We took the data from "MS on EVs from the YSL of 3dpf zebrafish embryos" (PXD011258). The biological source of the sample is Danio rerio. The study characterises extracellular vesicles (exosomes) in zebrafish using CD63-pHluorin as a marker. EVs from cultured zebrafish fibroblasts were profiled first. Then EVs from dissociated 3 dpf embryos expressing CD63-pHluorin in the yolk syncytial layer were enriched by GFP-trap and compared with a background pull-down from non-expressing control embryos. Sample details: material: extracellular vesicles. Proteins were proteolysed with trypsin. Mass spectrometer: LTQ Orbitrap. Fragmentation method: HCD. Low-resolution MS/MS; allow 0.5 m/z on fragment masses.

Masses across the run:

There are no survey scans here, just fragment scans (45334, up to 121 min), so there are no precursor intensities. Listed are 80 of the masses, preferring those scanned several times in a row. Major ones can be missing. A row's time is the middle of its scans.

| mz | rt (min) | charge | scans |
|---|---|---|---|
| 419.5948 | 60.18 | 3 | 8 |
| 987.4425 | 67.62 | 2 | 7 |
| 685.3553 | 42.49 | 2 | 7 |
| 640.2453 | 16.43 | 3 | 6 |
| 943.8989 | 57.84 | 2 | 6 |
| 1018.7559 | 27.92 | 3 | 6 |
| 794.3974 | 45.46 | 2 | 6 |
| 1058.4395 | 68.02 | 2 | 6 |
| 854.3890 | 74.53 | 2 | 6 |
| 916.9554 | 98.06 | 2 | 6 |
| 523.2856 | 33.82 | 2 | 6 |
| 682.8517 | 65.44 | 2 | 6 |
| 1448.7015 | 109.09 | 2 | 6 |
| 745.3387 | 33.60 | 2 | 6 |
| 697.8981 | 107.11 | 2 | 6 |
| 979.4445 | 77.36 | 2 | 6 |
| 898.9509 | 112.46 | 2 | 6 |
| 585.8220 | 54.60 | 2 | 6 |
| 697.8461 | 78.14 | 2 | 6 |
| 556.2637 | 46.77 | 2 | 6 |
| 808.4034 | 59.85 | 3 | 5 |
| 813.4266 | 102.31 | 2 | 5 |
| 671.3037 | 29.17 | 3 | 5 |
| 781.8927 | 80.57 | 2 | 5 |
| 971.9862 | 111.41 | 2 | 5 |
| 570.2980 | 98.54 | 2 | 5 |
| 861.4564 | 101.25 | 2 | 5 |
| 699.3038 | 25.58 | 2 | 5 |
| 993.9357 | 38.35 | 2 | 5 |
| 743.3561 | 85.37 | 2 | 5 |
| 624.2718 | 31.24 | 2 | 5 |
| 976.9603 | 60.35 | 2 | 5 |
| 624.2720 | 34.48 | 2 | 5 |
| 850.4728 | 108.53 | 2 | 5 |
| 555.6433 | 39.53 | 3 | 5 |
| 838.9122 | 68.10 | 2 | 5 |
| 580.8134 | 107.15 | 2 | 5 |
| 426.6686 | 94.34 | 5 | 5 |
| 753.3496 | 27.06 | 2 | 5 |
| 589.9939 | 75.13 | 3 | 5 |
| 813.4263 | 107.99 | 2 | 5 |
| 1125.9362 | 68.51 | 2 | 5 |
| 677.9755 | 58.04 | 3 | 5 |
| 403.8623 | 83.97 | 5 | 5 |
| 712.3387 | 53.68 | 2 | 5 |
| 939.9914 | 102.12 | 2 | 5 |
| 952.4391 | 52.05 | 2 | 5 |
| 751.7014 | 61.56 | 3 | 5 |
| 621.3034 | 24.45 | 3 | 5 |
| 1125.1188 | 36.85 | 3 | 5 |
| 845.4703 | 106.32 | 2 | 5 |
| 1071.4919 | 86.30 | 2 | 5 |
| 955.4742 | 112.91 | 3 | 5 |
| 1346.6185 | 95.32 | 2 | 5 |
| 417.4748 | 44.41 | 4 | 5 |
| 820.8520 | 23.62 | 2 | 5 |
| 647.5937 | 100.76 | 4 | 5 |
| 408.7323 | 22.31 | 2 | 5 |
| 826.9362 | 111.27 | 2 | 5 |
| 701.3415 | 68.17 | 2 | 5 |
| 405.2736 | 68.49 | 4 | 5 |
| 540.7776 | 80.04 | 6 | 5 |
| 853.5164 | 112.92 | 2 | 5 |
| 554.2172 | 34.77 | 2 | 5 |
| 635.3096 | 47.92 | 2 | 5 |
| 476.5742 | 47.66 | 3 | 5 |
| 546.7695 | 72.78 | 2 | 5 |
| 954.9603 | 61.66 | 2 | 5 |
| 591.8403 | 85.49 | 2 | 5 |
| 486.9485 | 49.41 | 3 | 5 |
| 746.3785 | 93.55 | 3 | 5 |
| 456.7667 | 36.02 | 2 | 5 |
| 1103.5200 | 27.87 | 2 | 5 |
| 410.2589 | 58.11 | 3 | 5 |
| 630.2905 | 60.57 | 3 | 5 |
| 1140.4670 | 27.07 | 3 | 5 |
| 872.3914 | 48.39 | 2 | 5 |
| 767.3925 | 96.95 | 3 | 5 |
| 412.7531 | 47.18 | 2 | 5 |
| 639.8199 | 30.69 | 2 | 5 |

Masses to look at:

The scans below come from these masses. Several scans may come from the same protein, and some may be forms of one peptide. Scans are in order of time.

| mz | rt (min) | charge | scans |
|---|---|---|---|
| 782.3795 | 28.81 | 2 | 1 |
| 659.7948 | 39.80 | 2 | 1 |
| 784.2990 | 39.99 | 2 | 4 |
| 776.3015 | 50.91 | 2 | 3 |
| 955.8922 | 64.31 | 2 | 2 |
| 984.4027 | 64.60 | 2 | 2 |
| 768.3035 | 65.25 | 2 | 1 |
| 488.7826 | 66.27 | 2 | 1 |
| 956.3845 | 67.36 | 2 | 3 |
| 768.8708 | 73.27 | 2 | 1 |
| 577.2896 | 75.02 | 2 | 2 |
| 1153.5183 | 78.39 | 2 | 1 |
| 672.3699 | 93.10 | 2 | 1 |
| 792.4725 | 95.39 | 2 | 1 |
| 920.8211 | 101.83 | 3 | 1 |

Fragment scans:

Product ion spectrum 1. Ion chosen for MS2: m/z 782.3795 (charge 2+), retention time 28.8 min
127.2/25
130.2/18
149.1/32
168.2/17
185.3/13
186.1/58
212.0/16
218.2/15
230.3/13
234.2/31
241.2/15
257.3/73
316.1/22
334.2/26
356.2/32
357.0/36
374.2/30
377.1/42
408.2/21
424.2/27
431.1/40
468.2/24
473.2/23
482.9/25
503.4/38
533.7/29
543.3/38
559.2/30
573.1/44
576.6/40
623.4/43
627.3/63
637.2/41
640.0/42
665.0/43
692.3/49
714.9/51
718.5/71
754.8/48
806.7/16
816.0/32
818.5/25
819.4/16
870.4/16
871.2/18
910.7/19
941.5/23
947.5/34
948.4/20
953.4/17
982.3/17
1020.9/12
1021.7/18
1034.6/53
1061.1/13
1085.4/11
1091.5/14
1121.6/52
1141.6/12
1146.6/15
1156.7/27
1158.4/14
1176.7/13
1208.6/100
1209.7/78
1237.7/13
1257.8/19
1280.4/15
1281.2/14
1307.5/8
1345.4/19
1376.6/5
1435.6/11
Matched peaks: 218.2: y2 +AK | 374.2: y4 +GV | 473.2: y5 +V | 818.5: y8 +EES | 947.5: y9 +E | 1034.6: y10 +S | 1121.6: y11 +S | 1208.6: y12 +S | 1307.5: y13 +V | 1435.6: y14 +Q | 718.5: y14++ | 257.3: b3 +AGQ | 356.2: b4 +V | 1091.5: b11 | 130.2: y1-NH3 | 819.4: y8 13C | 948.4: y9 13C | 1209.7: y12 13C
Assignment: AGQVSSSEEESVGVAK (confidence 0.99)
Protein: Tripeptidyl-peptidase 2 (tpp2, A0A8M1RJV2)

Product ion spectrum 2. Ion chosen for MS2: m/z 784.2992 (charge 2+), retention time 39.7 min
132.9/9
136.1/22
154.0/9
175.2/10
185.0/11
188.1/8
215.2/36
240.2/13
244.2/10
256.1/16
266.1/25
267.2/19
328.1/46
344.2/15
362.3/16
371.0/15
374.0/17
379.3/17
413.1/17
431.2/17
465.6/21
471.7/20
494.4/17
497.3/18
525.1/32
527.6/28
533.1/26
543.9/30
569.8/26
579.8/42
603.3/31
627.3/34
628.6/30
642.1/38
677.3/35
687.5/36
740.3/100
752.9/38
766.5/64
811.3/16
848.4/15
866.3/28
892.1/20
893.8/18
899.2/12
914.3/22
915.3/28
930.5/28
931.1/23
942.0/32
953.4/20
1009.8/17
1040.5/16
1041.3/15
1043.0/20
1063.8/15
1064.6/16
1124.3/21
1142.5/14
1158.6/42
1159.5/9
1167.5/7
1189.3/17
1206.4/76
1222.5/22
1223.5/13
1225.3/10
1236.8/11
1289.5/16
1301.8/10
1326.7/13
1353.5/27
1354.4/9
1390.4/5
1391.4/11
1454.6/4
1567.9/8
Matched peaks: 175.2: y1 +R | 379.3: y3 +M(+15.99)G | 914.3: y7 | 1206.4: y9 +YE | 1353.5: y10 +M(+15.99) | 677.3: y10++ | 1454.6: y11 +T | 215.2: b2 +IT | 362.3: b3 +M(+15.99) | 525.1: b4 +Y | 344.2: b3-H2O | 1040.5: b8-H2O | 497.3: a4 | 1189.3: b9 or y9-NH3 | 136.1: Y immonium | 1354.4: y10 13C
Assignment: ITM(+15.99)YEC(+57.02)EDMM(+15.99)GR (confidence 0.65) / ITM(+15.99)YEC(+57.02)EDM(+15.99)MGR (confidence 0.30)
The site of the modification is ambiguous.
Protein: Beta-crystallin A2 (cryba2a, Q6IQU2)

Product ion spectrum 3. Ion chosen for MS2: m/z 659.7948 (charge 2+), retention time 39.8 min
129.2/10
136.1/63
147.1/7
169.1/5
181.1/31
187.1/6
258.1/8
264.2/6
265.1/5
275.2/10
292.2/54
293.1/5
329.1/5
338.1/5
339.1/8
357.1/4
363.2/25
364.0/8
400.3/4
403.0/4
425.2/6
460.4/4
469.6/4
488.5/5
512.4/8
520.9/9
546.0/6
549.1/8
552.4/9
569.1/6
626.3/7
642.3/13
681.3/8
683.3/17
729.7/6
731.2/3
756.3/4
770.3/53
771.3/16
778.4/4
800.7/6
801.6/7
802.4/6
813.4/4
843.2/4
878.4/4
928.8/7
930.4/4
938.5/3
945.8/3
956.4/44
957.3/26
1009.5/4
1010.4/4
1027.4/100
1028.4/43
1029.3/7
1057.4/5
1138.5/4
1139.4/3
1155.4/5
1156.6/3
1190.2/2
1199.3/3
Matched peaks: 338.1: y2 +YR | 425.2: y3 +S | 512.4: y4 +S | 626.3: y5 +N | 683.3: y6 +G | 770.3: y7 +S | 956.4: y8 +W | 1027.4: y9 +A | 292.2: b2 +YQ | 363.2: b3 +A | 549.1: b4 +W | 938.5: y8-H2O | 1009.5: y9-H2O | 1138.5: y10-NH3 | 275.2: b2-NH3 | 264.2: a2 | 771.3: y7 13C | 957.3: y8 13C | 1028.4: y9 13C | 1139.4: y10-NH3 13C
Assignment: YQAWSGNSSYR (confidence 0.99)
Protein: Beta-crystallin A2 (cryba2a, Q6IQU2)

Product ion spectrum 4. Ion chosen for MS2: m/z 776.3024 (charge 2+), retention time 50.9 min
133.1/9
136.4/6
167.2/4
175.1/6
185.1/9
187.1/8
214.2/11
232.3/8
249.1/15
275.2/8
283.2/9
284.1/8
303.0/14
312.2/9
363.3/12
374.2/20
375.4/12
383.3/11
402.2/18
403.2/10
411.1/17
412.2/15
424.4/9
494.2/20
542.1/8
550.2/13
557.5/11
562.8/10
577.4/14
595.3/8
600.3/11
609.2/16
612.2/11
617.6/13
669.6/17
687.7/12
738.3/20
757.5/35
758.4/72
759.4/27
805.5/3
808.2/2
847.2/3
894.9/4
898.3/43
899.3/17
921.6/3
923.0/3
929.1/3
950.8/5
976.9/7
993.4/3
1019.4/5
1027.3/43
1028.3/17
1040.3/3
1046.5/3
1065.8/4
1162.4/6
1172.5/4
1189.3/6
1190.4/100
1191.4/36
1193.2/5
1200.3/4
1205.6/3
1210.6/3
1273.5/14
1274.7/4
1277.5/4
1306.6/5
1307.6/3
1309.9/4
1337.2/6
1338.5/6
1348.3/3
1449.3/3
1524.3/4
Matched peaks: 175.1: y1 +R | 232.3: y2 +G | 363.3: y3 +M | 494.2: y4 +M | 609.2: y5 +D | 738.3: y6 +E | 898.3: y7 +C(+57.02) | 1027.3: y8 +E | 1190.4: y9 +Y | 669.6: y10++ +M(+15.99) | 1189.3: b9 | 1040.3: b8-H2O | 187.1: a2 | 899.3: y7 13C | 1028.3: y8 13C | 1191.4: y9 13C
Assignment: ITM(+15.99)YEC(+57.02)EDMMGR (confidence 0.99)
Protein: Beta-crystallin A2 (cryba2a, Q6IQU2)

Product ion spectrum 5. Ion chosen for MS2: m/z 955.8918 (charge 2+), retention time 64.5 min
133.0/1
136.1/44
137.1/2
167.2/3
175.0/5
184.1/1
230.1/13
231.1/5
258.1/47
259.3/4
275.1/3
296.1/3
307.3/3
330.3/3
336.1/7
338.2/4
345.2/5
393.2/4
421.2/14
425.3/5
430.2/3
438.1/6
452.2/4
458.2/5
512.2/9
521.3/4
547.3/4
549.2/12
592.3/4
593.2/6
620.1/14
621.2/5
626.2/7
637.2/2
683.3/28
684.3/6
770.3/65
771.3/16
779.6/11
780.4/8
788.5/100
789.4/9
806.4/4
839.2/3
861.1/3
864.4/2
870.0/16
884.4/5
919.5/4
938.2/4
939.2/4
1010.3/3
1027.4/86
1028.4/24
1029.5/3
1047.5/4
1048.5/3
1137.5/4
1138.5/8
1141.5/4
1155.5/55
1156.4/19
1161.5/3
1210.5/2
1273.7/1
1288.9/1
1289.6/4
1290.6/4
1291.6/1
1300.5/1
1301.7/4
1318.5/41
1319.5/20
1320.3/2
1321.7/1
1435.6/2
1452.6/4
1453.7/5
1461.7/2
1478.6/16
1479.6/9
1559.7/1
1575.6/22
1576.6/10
Compared with scan 3, this peptide measures about 592.19 Da heavier. Recurring here: that scan's y2, y3, y4, y5, y6, y7 and y9. Moved by the same mass: scan 3's b2 to 884.4 (b7 here), b4 to 1141.5 (b9 here).
Matched peaks: 175.0: y1 +R | 338.2: y2 +Y | 425.3: y3 +S | 512.2: y4 +S | 626.2: y5 +N | 683.3: y6 +G | 770.3: y7 +S | 1027.4: y9 +AW | 1155.5: y10 +Q | 1318.5: y11 +Y | 1478.6: y12 +C(+57.02) | 1575.6: y13 +P | 788.5: y13++ | 870.0: y14++ +Y | 336.1: b3 +GDY | 593.2: b5 +PC(+57.02) | 884.4: b7 +YQ | 1141.5: b9 +AW | 1010.3: y9-NH3 | 1137.5: y10-H2O | 1138.5: y10-NH3 | 1300.5: y11-H2O | 136.1: Y immonium | 684.3: y6 13C | 771.3: y7 13C | 1028.4: y9 13C | 1156.4: y10 13C | 1319.5: y11 13C | 1479.6: y12 13C | 1576.6: y13 13C
Assignment: GDYPC(+57.02)YQAWSGNSSYR (confidence 0.99)
Protein: Beta-crystallin A2 (cryba2a, Q6IQU2)

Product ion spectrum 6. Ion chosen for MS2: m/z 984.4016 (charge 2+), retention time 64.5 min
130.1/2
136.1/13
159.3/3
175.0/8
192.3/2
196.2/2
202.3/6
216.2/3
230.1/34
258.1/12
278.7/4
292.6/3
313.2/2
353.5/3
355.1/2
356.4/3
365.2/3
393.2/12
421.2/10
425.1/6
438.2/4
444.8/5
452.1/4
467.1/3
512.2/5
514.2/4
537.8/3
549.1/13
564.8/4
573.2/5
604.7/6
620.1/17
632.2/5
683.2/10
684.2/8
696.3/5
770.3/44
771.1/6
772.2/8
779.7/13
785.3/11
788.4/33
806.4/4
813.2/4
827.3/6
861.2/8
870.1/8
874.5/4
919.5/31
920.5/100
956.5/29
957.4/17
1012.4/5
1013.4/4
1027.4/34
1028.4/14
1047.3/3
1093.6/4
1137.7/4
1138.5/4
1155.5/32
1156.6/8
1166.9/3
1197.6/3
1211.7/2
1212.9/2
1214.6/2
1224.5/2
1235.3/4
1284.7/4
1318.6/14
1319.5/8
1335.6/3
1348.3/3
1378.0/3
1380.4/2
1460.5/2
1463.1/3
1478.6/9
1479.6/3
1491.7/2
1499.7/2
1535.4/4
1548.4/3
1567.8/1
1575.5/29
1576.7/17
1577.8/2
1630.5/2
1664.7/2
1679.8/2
Compared with scan 5, the neutral mass is about 57.02 Da heavier. Shared peaks include scan 5's y7, y9, y10, y11, y12, y13, y13++ and y14++. Shifted by that mass: scan 5's b3 to 393.2.
Matched peaks: 175.0: y1 +R | 425.1: y3 +SY | 512.2: y4 +S | 683.2: y6 +GN | 770.3: y7 +S | 956.5: y8 +W | 1027.4: y9 +A | 514.2: y9++ | 1155.5: y10 +Q | 1318.6: y11 +Y | 1478.6: y12 +C(+57.02) | 1575.5: y13 +P | 788.4: y13++ | 870.1: y14++ +Y | 230.1: b2 +(+57.02)-GD | 393.2: b3 +Y | 813.2: b6 +PC(+57.02)Y | 1012.4: b8 +QA | 1630.5: b14 | 632.2: b5-H2O | 365.2: a3 | 785.3: a6 | 136.1: Y immonium | 771.1: y7 13C | 957.4: y8 13C | 1013.4: b8 13C | 1028.4: y9 13C | 1156.6: y10 13C | 1319.5: y11 13C | 1479.6: y12 13C | 1576.7: y13 13C
Assignment: (+57.02)-GDYPC(+57.02)YQAWSGNSSYR (confidence 0.70)
Protein: Beta-crystallin A2 (cryba2a, Q6IQU2), if the peptide is right

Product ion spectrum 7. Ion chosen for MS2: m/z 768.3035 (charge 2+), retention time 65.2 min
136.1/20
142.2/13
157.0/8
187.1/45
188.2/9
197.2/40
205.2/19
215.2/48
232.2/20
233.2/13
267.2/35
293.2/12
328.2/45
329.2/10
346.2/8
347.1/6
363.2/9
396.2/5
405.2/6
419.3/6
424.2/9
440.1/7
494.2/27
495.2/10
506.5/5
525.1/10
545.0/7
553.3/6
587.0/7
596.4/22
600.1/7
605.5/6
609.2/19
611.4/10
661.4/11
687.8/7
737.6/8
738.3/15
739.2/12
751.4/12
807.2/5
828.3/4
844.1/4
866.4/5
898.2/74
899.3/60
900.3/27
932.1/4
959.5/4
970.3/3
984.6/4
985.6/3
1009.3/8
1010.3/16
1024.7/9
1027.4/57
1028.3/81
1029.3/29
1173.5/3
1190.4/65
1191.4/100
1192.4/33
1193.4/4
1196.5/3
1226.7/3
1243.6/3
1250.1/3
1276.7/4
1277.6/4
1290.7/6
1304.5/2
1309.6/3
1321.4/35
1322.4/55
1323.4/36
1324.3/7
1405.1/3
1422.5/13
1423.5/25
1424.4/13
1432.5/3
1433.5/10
Compared with scan 4, the neutral mass is about 16.00 Da lighter. Shared peaks include that scan's y2, y3, y4, y5, y6, y7, y8 and y9. Moved by the same mass, divided by the ion's charge: scan 4's y10++ to 661.4.
Matched peaks: 232.2: y2 +GR | 363.2: y3 +M | 494.2: y4 +M | 609.2: y5 +D | 738.3: y6 +E | 898.2: y7 +C(+57.02) | 1027.4: y8 +E | 1190.4: y9 +Y | 1321.4: y10 +M | 661.4: y10++ | 1422.5: y11 +T | 215.2: b2 +IT | 157.0: y1-H2O | 1009.3: y8-H2O | 1010.3: y8-NH3 | 197.2: b2-H2O | 328.2: b3-H2O | 187.1: a2 | 136.1: Y immonium | 495.2: y4 13C
Assignment: ITMYEC(+57.02)EDMMGR (confidence 0.99)
Protein: Beta-crystallin A2 (cryba2a, Q6IQU2)

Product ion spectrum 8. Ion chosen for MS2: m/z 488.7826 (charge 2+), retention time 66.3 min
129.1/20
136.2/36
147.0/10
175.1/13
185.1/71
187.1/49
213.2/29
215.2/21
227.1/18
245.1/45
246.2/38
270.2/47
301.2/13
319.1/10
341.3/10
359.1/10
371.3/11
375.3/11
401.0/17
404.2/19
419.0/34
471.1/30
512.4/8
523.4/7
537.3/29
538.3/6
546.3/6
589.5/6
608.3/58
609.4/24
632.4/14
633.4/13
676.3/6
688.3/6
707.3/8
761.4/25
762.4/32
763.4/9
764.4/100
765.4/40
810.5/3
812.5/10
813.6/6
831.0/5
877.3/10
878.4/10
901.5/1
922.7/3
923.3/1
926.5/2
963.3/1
Matched peaks: 175.1: y1 +R | 319.1: y3 +SG | 537.3: y5 +FA | 608.3: y6 +A | 707.3: y7 +V | 764.4: y8 +G | 213.2: b2 +VL | 270.2: b3 +G | 215.2: y2-NH3 | 301.2: y3-H2O | 185.1: a2 | 341.3: a4 | 538.3: y5 13C | 609.4: y6 13C | 765.4: y8 13C
Assignment: VLGVAFASGR (confidence 0.99)
Protein: Transcription elongation factor SPT6 (supt6h, Q8UVK2)

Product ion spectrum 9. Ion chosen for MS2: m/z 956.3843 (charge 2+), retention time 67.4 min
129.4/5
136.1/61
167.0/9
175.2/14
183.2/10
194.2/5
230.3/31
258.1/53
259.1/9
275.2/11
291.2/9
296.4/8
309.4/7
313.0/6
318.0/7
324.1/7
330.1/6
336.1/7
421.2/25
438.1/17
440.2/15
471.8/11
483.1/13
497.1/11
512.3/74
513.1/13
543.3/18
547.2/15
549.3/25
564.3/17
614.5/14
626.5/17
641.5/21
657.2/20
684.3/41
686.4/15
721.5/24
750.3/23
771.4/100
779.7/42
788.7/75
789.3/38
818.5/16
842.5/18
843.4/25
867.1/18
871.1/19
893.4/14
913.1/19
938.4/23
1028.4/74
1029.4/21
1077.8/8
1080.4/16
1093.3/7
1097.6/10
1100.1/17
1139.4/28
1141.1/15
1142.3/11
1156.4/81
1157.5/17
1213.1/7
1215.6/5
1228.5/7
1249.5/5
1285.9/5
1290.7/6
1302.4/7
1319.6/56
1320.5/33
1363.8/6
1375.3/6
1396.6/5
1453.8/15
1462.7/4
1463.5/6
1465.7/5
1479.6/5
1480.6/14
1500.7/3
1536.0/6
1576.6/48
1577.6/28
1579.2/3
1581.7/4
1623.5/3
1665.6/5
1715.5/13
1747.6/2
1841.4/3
Relative to scan 5, this peptide measures about 0.99 Da heavier. Recurring here: scan 5's b3, y1, y4 and y13++.
Matched peaks: 175.2: y1 +R | 512.3: y4 +SSY | 684.3: y6 +GN(+0.98) | 771.4: y7 +S | 1028.4: y9 +AW | 1156.4: y10 +Q | 1319.6: y11 +Y | 1479.6: y12 +C(+57.02) | 1576.6: y13 +P | 788.7: y13++ | 336.1: b3 +GDY | 1228.5: b10 | 1139.4: y10-NH3 | 1462.7: y12-NH3 | 318.0: b3-H2O | 136.1: Y immonium | 513.1: y4 13C | 1029.4: y9 13C | 1157.5: y10 13C | 1320.5: y11 13C | 1577.6: y13 13C
Assignment: GDYPC(+57.02)YQAWSGN(+0.98)SSYR (confidence 0.90)
Protein: Beta-crystallin A2 (cryba2a, Q6IQU2)

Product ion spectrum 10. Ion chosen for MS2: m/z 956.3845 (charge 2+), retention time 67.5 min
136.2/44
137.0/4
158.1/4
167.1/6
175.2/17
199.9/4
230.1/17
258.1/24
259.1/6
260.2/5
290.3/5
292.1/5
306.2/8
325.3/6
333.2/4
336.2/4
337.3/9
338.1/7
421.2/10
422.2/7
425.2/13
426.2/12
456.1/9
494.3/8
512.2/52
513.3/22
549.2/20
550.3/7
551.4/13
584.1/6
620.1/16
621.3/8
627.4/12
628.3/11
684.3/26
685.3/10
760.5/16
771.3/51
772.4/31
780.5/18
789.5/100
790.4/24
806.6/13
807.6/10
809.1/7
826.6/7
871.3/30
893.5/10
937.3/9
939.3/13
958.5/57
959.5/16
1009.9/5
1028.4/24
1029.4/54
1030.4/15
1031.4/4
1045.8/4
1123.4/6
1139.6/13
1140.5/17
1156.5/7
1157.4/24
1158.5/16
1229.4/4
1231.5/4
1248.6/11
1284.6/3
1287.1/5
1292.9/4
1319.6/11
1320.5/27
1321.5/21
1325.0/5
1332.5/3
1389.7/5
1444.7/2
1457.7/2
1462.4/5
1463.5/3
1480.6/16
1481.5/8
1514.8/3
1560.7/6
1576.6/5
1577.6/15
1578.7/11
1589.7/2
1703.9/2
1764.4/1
The same precursor as scan 9 and at about the same time. Shared peaks include that scan's y1, y4, y6, y7, y9, y10, y11 and y13.
Matched peaks: 175.2: y1 +R | 425.2: y3 +SY | 512.2: y4 +S | 627.4: y5 +N(+0.98) | 684.3: y6 +G | 771.3: y7 +S | 1028.4: y9 +AW | 1156.5: y10 +Q | 1319.6: y11 +Y | 1576.6: y13 +PC(+57.02) | 336.2: b3 +GDY | 158.1: y1-NH3 | 494.3: y4-H2O | 939.3: y8-H2O | 1462.4: y12-NH3 | 937.3: b8-H2O | 1123.4: b9-H2O | 136.2: Y immonium | 513.3: y4 13C | 685.3: y6 13C | 772.4: y7 13C | 1463.5: y12-NH3 13C
Assignment: GDYPC(+57.02)YQAWSGN(+0.98)SSYR (confidence 0.98)
Protein: Beta-crystallin A2 (cryba2a, Q6IQU2)

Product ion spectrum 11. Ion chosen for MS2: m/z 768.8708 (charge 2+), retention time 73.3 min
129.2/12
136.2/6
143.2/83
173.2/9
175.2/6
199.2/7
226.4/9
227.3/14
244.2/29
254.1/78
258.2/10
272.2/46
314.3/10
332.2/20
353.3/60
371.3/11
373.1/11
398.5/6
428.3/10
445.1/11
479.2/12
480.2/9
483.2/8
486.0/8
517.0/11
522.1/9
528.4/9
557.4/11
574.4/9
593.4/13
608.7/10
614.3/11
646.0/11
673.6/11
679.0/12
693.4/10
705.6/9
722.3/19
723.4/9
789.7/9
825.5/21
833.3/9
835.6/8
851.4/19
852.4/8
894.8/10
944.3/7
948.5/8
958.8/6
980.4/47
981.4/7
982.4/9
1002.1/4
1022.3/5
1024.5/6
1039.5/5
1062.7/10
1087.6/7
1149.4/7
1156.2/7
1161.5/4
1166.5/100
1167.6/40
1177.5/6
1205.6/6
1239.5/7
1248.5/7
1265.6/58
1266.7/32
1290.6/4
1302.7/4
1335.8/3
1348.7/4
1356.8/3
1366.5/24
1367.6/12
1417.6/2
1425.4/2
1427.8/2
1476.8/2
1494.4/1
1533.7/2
Matched peaks: 332.2: y3 +QGK | 479.2: y4 +F | 593.4: y5 +N | 722.3: y6 +E | 851.4: y7 +E | 980.4: y8 +E | 1166.5: y9 +W | 1265.6: y10 +V | 1366.5: y11 +T | 272.2: b2 +(+57.02)-IT | 371.3: b3 +V | 557.4: b4 +W | 944.3: b7 +EEE | 1205.6: b9 +NF | 129.2: y1-H2O | 314.3: y3-H2O | 1248.5: y10-NH3 | 1348.7: y11-H2O | 254.1: b2-H2O | 353.3: b3-H2O | 143.2: a1 | 244.2: a2 | 1177.5: a9 | 723.4: y6 13C | 852.4: y7 13C | 981.4: y8 13C | 1167.6: y9 13C | 1266.7: y10 13C | 1367.6: y11 13C
Assignment: (+57.02)-ITVWEEENFQGK (confidence 0.80)
Protein: Beta-crystallin A2 (cryba2a, Q6IQU2), if the peptide is right

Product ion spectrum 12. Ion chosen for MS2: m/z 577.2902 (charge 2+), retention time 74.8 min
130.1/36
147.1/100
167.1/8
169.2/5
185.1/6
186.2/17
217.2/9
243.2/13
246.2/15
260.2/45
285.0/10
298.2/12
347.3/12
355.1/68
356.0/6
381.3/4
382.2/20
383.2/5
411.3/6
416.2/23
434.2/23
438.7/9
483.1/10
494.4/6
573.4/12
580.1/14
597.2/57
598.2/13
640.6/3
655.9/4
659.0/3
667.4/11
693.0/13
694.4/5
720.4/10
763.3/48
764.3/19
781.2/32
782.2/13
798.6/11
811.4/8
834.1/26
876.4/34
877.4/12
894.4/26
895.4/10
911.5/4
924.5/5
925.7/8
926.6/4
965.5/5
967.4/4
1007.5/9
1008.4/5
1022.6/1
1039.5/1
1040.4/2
Matched peaks: 147.1: y1 +K | 260.2: y2 +I | 781.2: y6 | 1040.4: y9 +DSG | 894.4: b8 | 1007.5: b9 +I | 130.1: y1-NH3 | 243.2: y2-NH3 | 1022.6: y9-H2O | 298.2: b3-H2O | 355.1: b4-H2O | 876.4: b8-H2O | 356.0: b4-H2O 13C | 782.2: y6 13C | 895.4: b8 13C | 1008.4: b9 13C
Assignment: LDSGDKYDIK (confidence 0.25) / EDQSFSSLLK (confidence 0.15)
More than one peptide fits the precursor and some of the fragments.

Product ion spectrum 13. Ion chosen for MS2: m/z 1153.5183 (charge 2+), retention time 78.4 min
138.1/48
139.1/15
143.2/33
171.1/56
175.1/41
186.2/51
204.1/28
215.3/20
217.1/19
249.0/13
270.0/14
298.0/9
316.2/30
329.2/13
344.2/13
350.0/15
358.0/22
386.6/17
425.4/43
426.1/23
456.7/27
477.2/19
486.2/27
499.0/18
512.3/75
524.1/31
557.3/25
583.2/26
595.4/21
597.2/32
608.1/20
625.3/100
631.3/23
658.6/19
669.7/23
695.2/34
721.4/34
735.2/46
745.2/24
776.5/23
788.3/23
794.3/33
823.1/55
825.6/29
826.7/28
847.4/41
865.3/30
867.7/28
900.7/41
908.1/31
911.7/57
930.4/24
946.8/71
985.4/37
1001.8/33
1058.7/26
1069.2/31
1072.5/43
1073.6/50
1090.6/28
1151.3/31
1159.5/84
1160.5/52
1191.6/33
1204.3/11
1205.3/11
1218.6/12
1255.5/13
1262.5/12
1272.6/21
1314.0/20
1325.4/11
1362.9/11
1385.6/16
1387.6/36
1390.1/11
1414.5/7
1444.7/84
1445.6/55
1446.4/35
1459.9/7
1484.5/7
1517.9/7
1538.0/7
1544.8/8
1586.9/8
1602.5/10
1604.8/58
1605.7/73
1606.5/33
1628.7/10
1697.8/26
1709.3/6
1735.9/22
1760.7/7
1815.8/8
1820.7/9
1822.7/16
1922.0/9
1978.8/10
Matched peaks: 175.1: y1 +R | 425.4: y3 +SY | 512.3: y4 +S | 625.3: y5 +L | 825.6: y7 +TV | 985.4: y8 +C(+57.02) | 1072.5: y9 +S | 1159.5: y10 +S | 1272.6: y11 +L | 1387.6: y12 +D | 1444.7: y13 +G | 1604.8: y14 +C(+57.02) | 867.7: y15++ +E | 1820.7: y16 +S | 1922.0: y17 +T | 171.1: b2 +AV | 486.2: b5 +VDT | 1255.5: y11-NH3 | 1586.9: y14-H2O | 143.2: a2 | 1160.5: y10 13C | 1445.6: y13 13C
Assignment: AVVDTSEC(+57.02)GDLSSC(+57.02)TVLSSYR (confidence 0.99)
Protein: Tripeptidyl-peptidase 2 (tpp2, A0A8M1RJV2)

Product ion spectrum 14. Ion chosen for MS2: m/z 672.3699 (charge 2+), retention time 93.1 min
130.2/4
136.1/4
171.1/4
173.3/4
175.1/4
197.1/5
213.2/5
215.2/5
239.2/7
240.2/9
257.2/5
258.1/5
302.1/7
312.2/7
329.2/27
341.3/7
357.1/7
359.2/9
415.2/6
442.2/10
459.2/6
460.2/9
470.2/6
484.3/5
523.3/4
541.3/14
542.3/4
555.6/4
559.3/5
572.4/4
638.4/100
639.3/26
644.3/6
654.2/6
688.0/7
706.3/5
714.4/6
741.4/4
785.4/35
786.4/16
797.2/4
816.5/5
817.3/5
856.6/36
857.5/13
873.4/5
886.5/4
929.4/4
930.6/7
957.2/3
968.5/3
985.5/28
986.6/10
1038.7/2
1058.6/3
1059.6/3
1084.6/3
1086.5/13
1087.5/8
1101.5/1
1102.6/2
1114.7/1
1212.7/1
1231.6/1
Matched peaks: 175.1: y1 +R | 329.2: y3 +PG | 442.2: y4 +L | 638.4: y6 +PV | 785.4: y7 +F | 856.6: y8 +A | 985.5: y9 +E | 1086.5: y10 +T | 258.1: b3 +GSL | 359.2: b4 +T | 559.3: b6 +EA | 706.3: b7 +F | 312.2: y3-NH3 | 523.3: y5-H2O | 968.5: y9-NH3 | 240.2: b3-H2O | 341.3: b4-H2O | 470.2: b5-H2O | 460.2: a5 | 1084.6: a11 | 541.3: y5 or b6-H2O | 639.3: y6 13C | 786.4: y7 13C | 857.5: y8 13C | 986.6: y9 13C | 1087.5: y10 13C
Assignment: GSLTEAFPVLPGR (confidence 0.99)
Protein: Tripeptidyl-peptidase 2 (tpp2, A0A8M1RJV2)

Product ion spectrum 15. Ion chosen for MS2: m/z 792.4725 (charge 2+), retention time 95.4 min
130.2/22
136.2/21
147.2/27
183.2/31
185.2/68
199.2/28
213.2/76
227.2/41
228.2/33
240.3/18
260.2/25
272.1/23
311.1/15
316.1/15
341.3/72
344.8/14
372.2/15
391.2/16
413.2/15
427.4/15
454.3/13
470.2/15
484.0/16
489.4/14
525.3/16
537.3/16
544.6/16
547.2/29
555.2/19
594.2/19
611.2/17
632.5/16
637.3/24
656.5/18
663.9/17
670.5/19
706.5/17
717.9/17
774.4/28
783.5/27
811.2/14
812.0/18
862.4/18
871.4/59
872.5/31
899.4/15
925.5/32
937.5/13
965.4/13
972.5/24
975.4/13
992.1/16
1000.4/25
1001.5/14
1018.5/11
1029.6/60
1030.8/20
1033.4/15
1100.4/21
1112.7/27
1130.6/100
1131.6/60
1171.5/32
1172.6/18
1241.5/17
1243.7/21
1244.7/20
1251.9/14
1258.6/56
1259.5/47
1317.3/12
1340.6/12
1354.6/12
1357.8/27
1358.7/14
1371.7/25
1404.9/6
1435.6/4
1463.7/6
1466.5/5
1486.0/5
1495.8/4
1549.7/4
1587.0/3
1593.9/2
Matched peaks: 147.2: y1 +K | 260.2: y2 +L | 774.4: y7 | 871.4: y8 +P | 972.5: y9 +T | 1029.6: y10 +G | 1130.6: y11 +T | 1243.7: y12 +L | 1357.8: y13 +N | 227.2: b2 +IL | 454.3: b4 +NL | 130.2: y1-NH3 | 537.3: b5-H2O | 199.2: a2 | 341.3: b3 or y3-H2O | 1112.7: b11 or y11-H2O | 783.5: p-H2O++ | 872.5: y8 13C | 1131.6: y11 13C | 1244.7: y12 13C | 1358.7: y13 13C
Assignment: ILNLTGTPNSTLVLK (confidence 0.99)
Protein: mitogen-activated protein kinase (fc89f08, A8KB80)

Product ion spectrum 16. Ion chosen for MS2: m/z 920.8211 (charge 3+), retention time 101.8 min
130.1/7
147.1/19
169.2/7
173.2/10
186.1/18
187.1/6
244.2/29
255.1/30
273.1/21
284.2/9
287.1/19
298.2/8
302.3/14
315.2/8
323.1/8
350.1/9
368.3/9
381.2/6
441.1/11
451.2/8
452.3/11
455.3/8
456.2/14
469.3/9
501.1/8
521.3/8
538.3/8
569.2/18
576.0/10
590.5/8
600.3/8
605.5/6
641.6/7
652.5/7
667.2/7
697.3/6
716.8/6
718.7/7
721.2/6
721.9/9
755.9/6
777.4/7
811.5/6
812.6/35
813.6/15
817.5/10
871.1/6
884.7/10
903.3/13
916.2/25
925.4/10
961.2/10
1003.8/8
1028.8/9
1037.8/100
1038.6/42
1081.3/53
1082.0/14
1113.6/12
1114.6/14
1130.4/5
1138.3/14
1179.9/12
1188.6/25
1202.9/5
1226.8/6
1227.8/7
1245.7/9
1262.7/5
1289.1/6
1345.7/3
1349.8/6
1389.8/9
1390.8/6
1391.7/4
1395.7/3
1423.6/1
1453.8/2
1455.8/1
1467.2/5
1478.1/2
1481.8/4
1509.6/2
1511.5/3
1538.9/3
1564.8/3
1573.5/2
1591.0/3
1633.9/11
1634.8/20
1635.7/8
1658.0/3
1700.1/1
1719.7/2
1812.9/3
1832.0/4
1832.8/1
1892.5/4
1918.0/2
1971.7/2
Matched peaks: 147.1: y1 +K | 244.2: y2 +P | 812.6: y7 | 1113.6: y10 +TSL | 1226.8: y11 +I | 1389.8: y12 +Y | 1633.9: y14 +PF | 817.5: y14++ | 1037.8: y19++ | 1345.7: y25++ | 186.1: b2 +AN | 273.1: b3 +S | 130.1: y1-NH3 | 1832.0: y16-NH3 | 916.2: y16-H2O++ | 255.1: b3-H2O | 368.3: b4-H2O | 469.3: b5-H2O | 925.4: y8 or y16++ | 1081.3: y20++ or b21++ | 813.6: y7 13C | 1390.8: y12 13C | 1832.8: y16-NH3 13C
Assignment: ANSITLSPGASQPFYITSLPDDKIPK (confidence 0.99)
Protein: Tripeptidyl-peptidase 2 (tpp2, A0A8M1RJV2)

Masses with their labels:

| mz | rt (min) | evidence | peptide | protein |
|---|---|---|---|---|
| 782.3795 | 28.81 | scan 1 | AGQVSSSEEESVGVAK | tpp2 |
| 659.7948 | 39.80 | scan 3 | YQAWSGNSSYR | cryba2a |
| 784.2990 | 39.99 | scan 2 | ITM(+15.99)YEC(+57.02)EDMM(+15.99)GR (site uncertain) | cryba2a |
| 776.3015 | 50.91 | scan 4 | ITM(+15.99)YEC(+57.02)EDMMGR | cryba2a |
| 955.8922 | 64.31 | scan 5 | GDYPC(+57.02)YQAWSGNSSYR | cryba2a |
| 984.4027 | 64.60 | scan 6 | (+57.02)-GDYPC(+57.02)YQAWSGNSSYR (uncertain) | cryba2a, if the peptide is right |
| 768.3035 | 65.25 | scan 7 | ITMYEC(+57.02)EDMMGR | cryba2a |
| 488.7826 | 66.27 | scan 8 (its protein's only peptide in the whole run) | VLGVAFASGR | supt6h (rests on one peptide) |
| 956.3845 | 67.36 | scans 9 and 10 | GDYPC(+57.02)YQAWSGN(+0.98)SSYR | cryba2a |
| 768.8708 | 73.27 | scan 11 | (+57.02)-ITVWEEENFQGK (uncertain) | cryba2a, if the peptide is right |
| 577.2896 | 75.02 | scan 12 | LDSGDKYDIK (only a guess) | - |
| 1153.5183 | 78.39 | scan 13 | AVVDTSEC(+57.02)GDLSSC(+57.02)TVLSSYR | tpp2 |
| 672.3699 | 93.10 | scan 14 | GSLTEAFPVLPGR | tpp2 |
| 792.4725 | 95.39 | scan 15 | ILNLTGTPNSTLVLK | fc89f08 |
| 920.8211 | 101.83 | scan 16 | ANSITLSPGASQPFYITSLPDDKIPK | tpp2 |

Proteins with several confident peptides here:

- Scans 1, 13, 14 and 16: 4 peptides of Tripeptidyl-peptidase 2 (tpp2, A0A8M1RJV2). These scans cover residues 208-228, 717-729, 937-962 and 1146-1161 of its 1249 residues.
- Scans 2, 3, 4, 5, 7, 9 and 10: 3 peptides of Beta-crystallin A2 (cryba2a, Q6IQU2). These scans cover residues 73-88 and 108-119 of its 197 residues. Scans 6 and 11 may belong here too.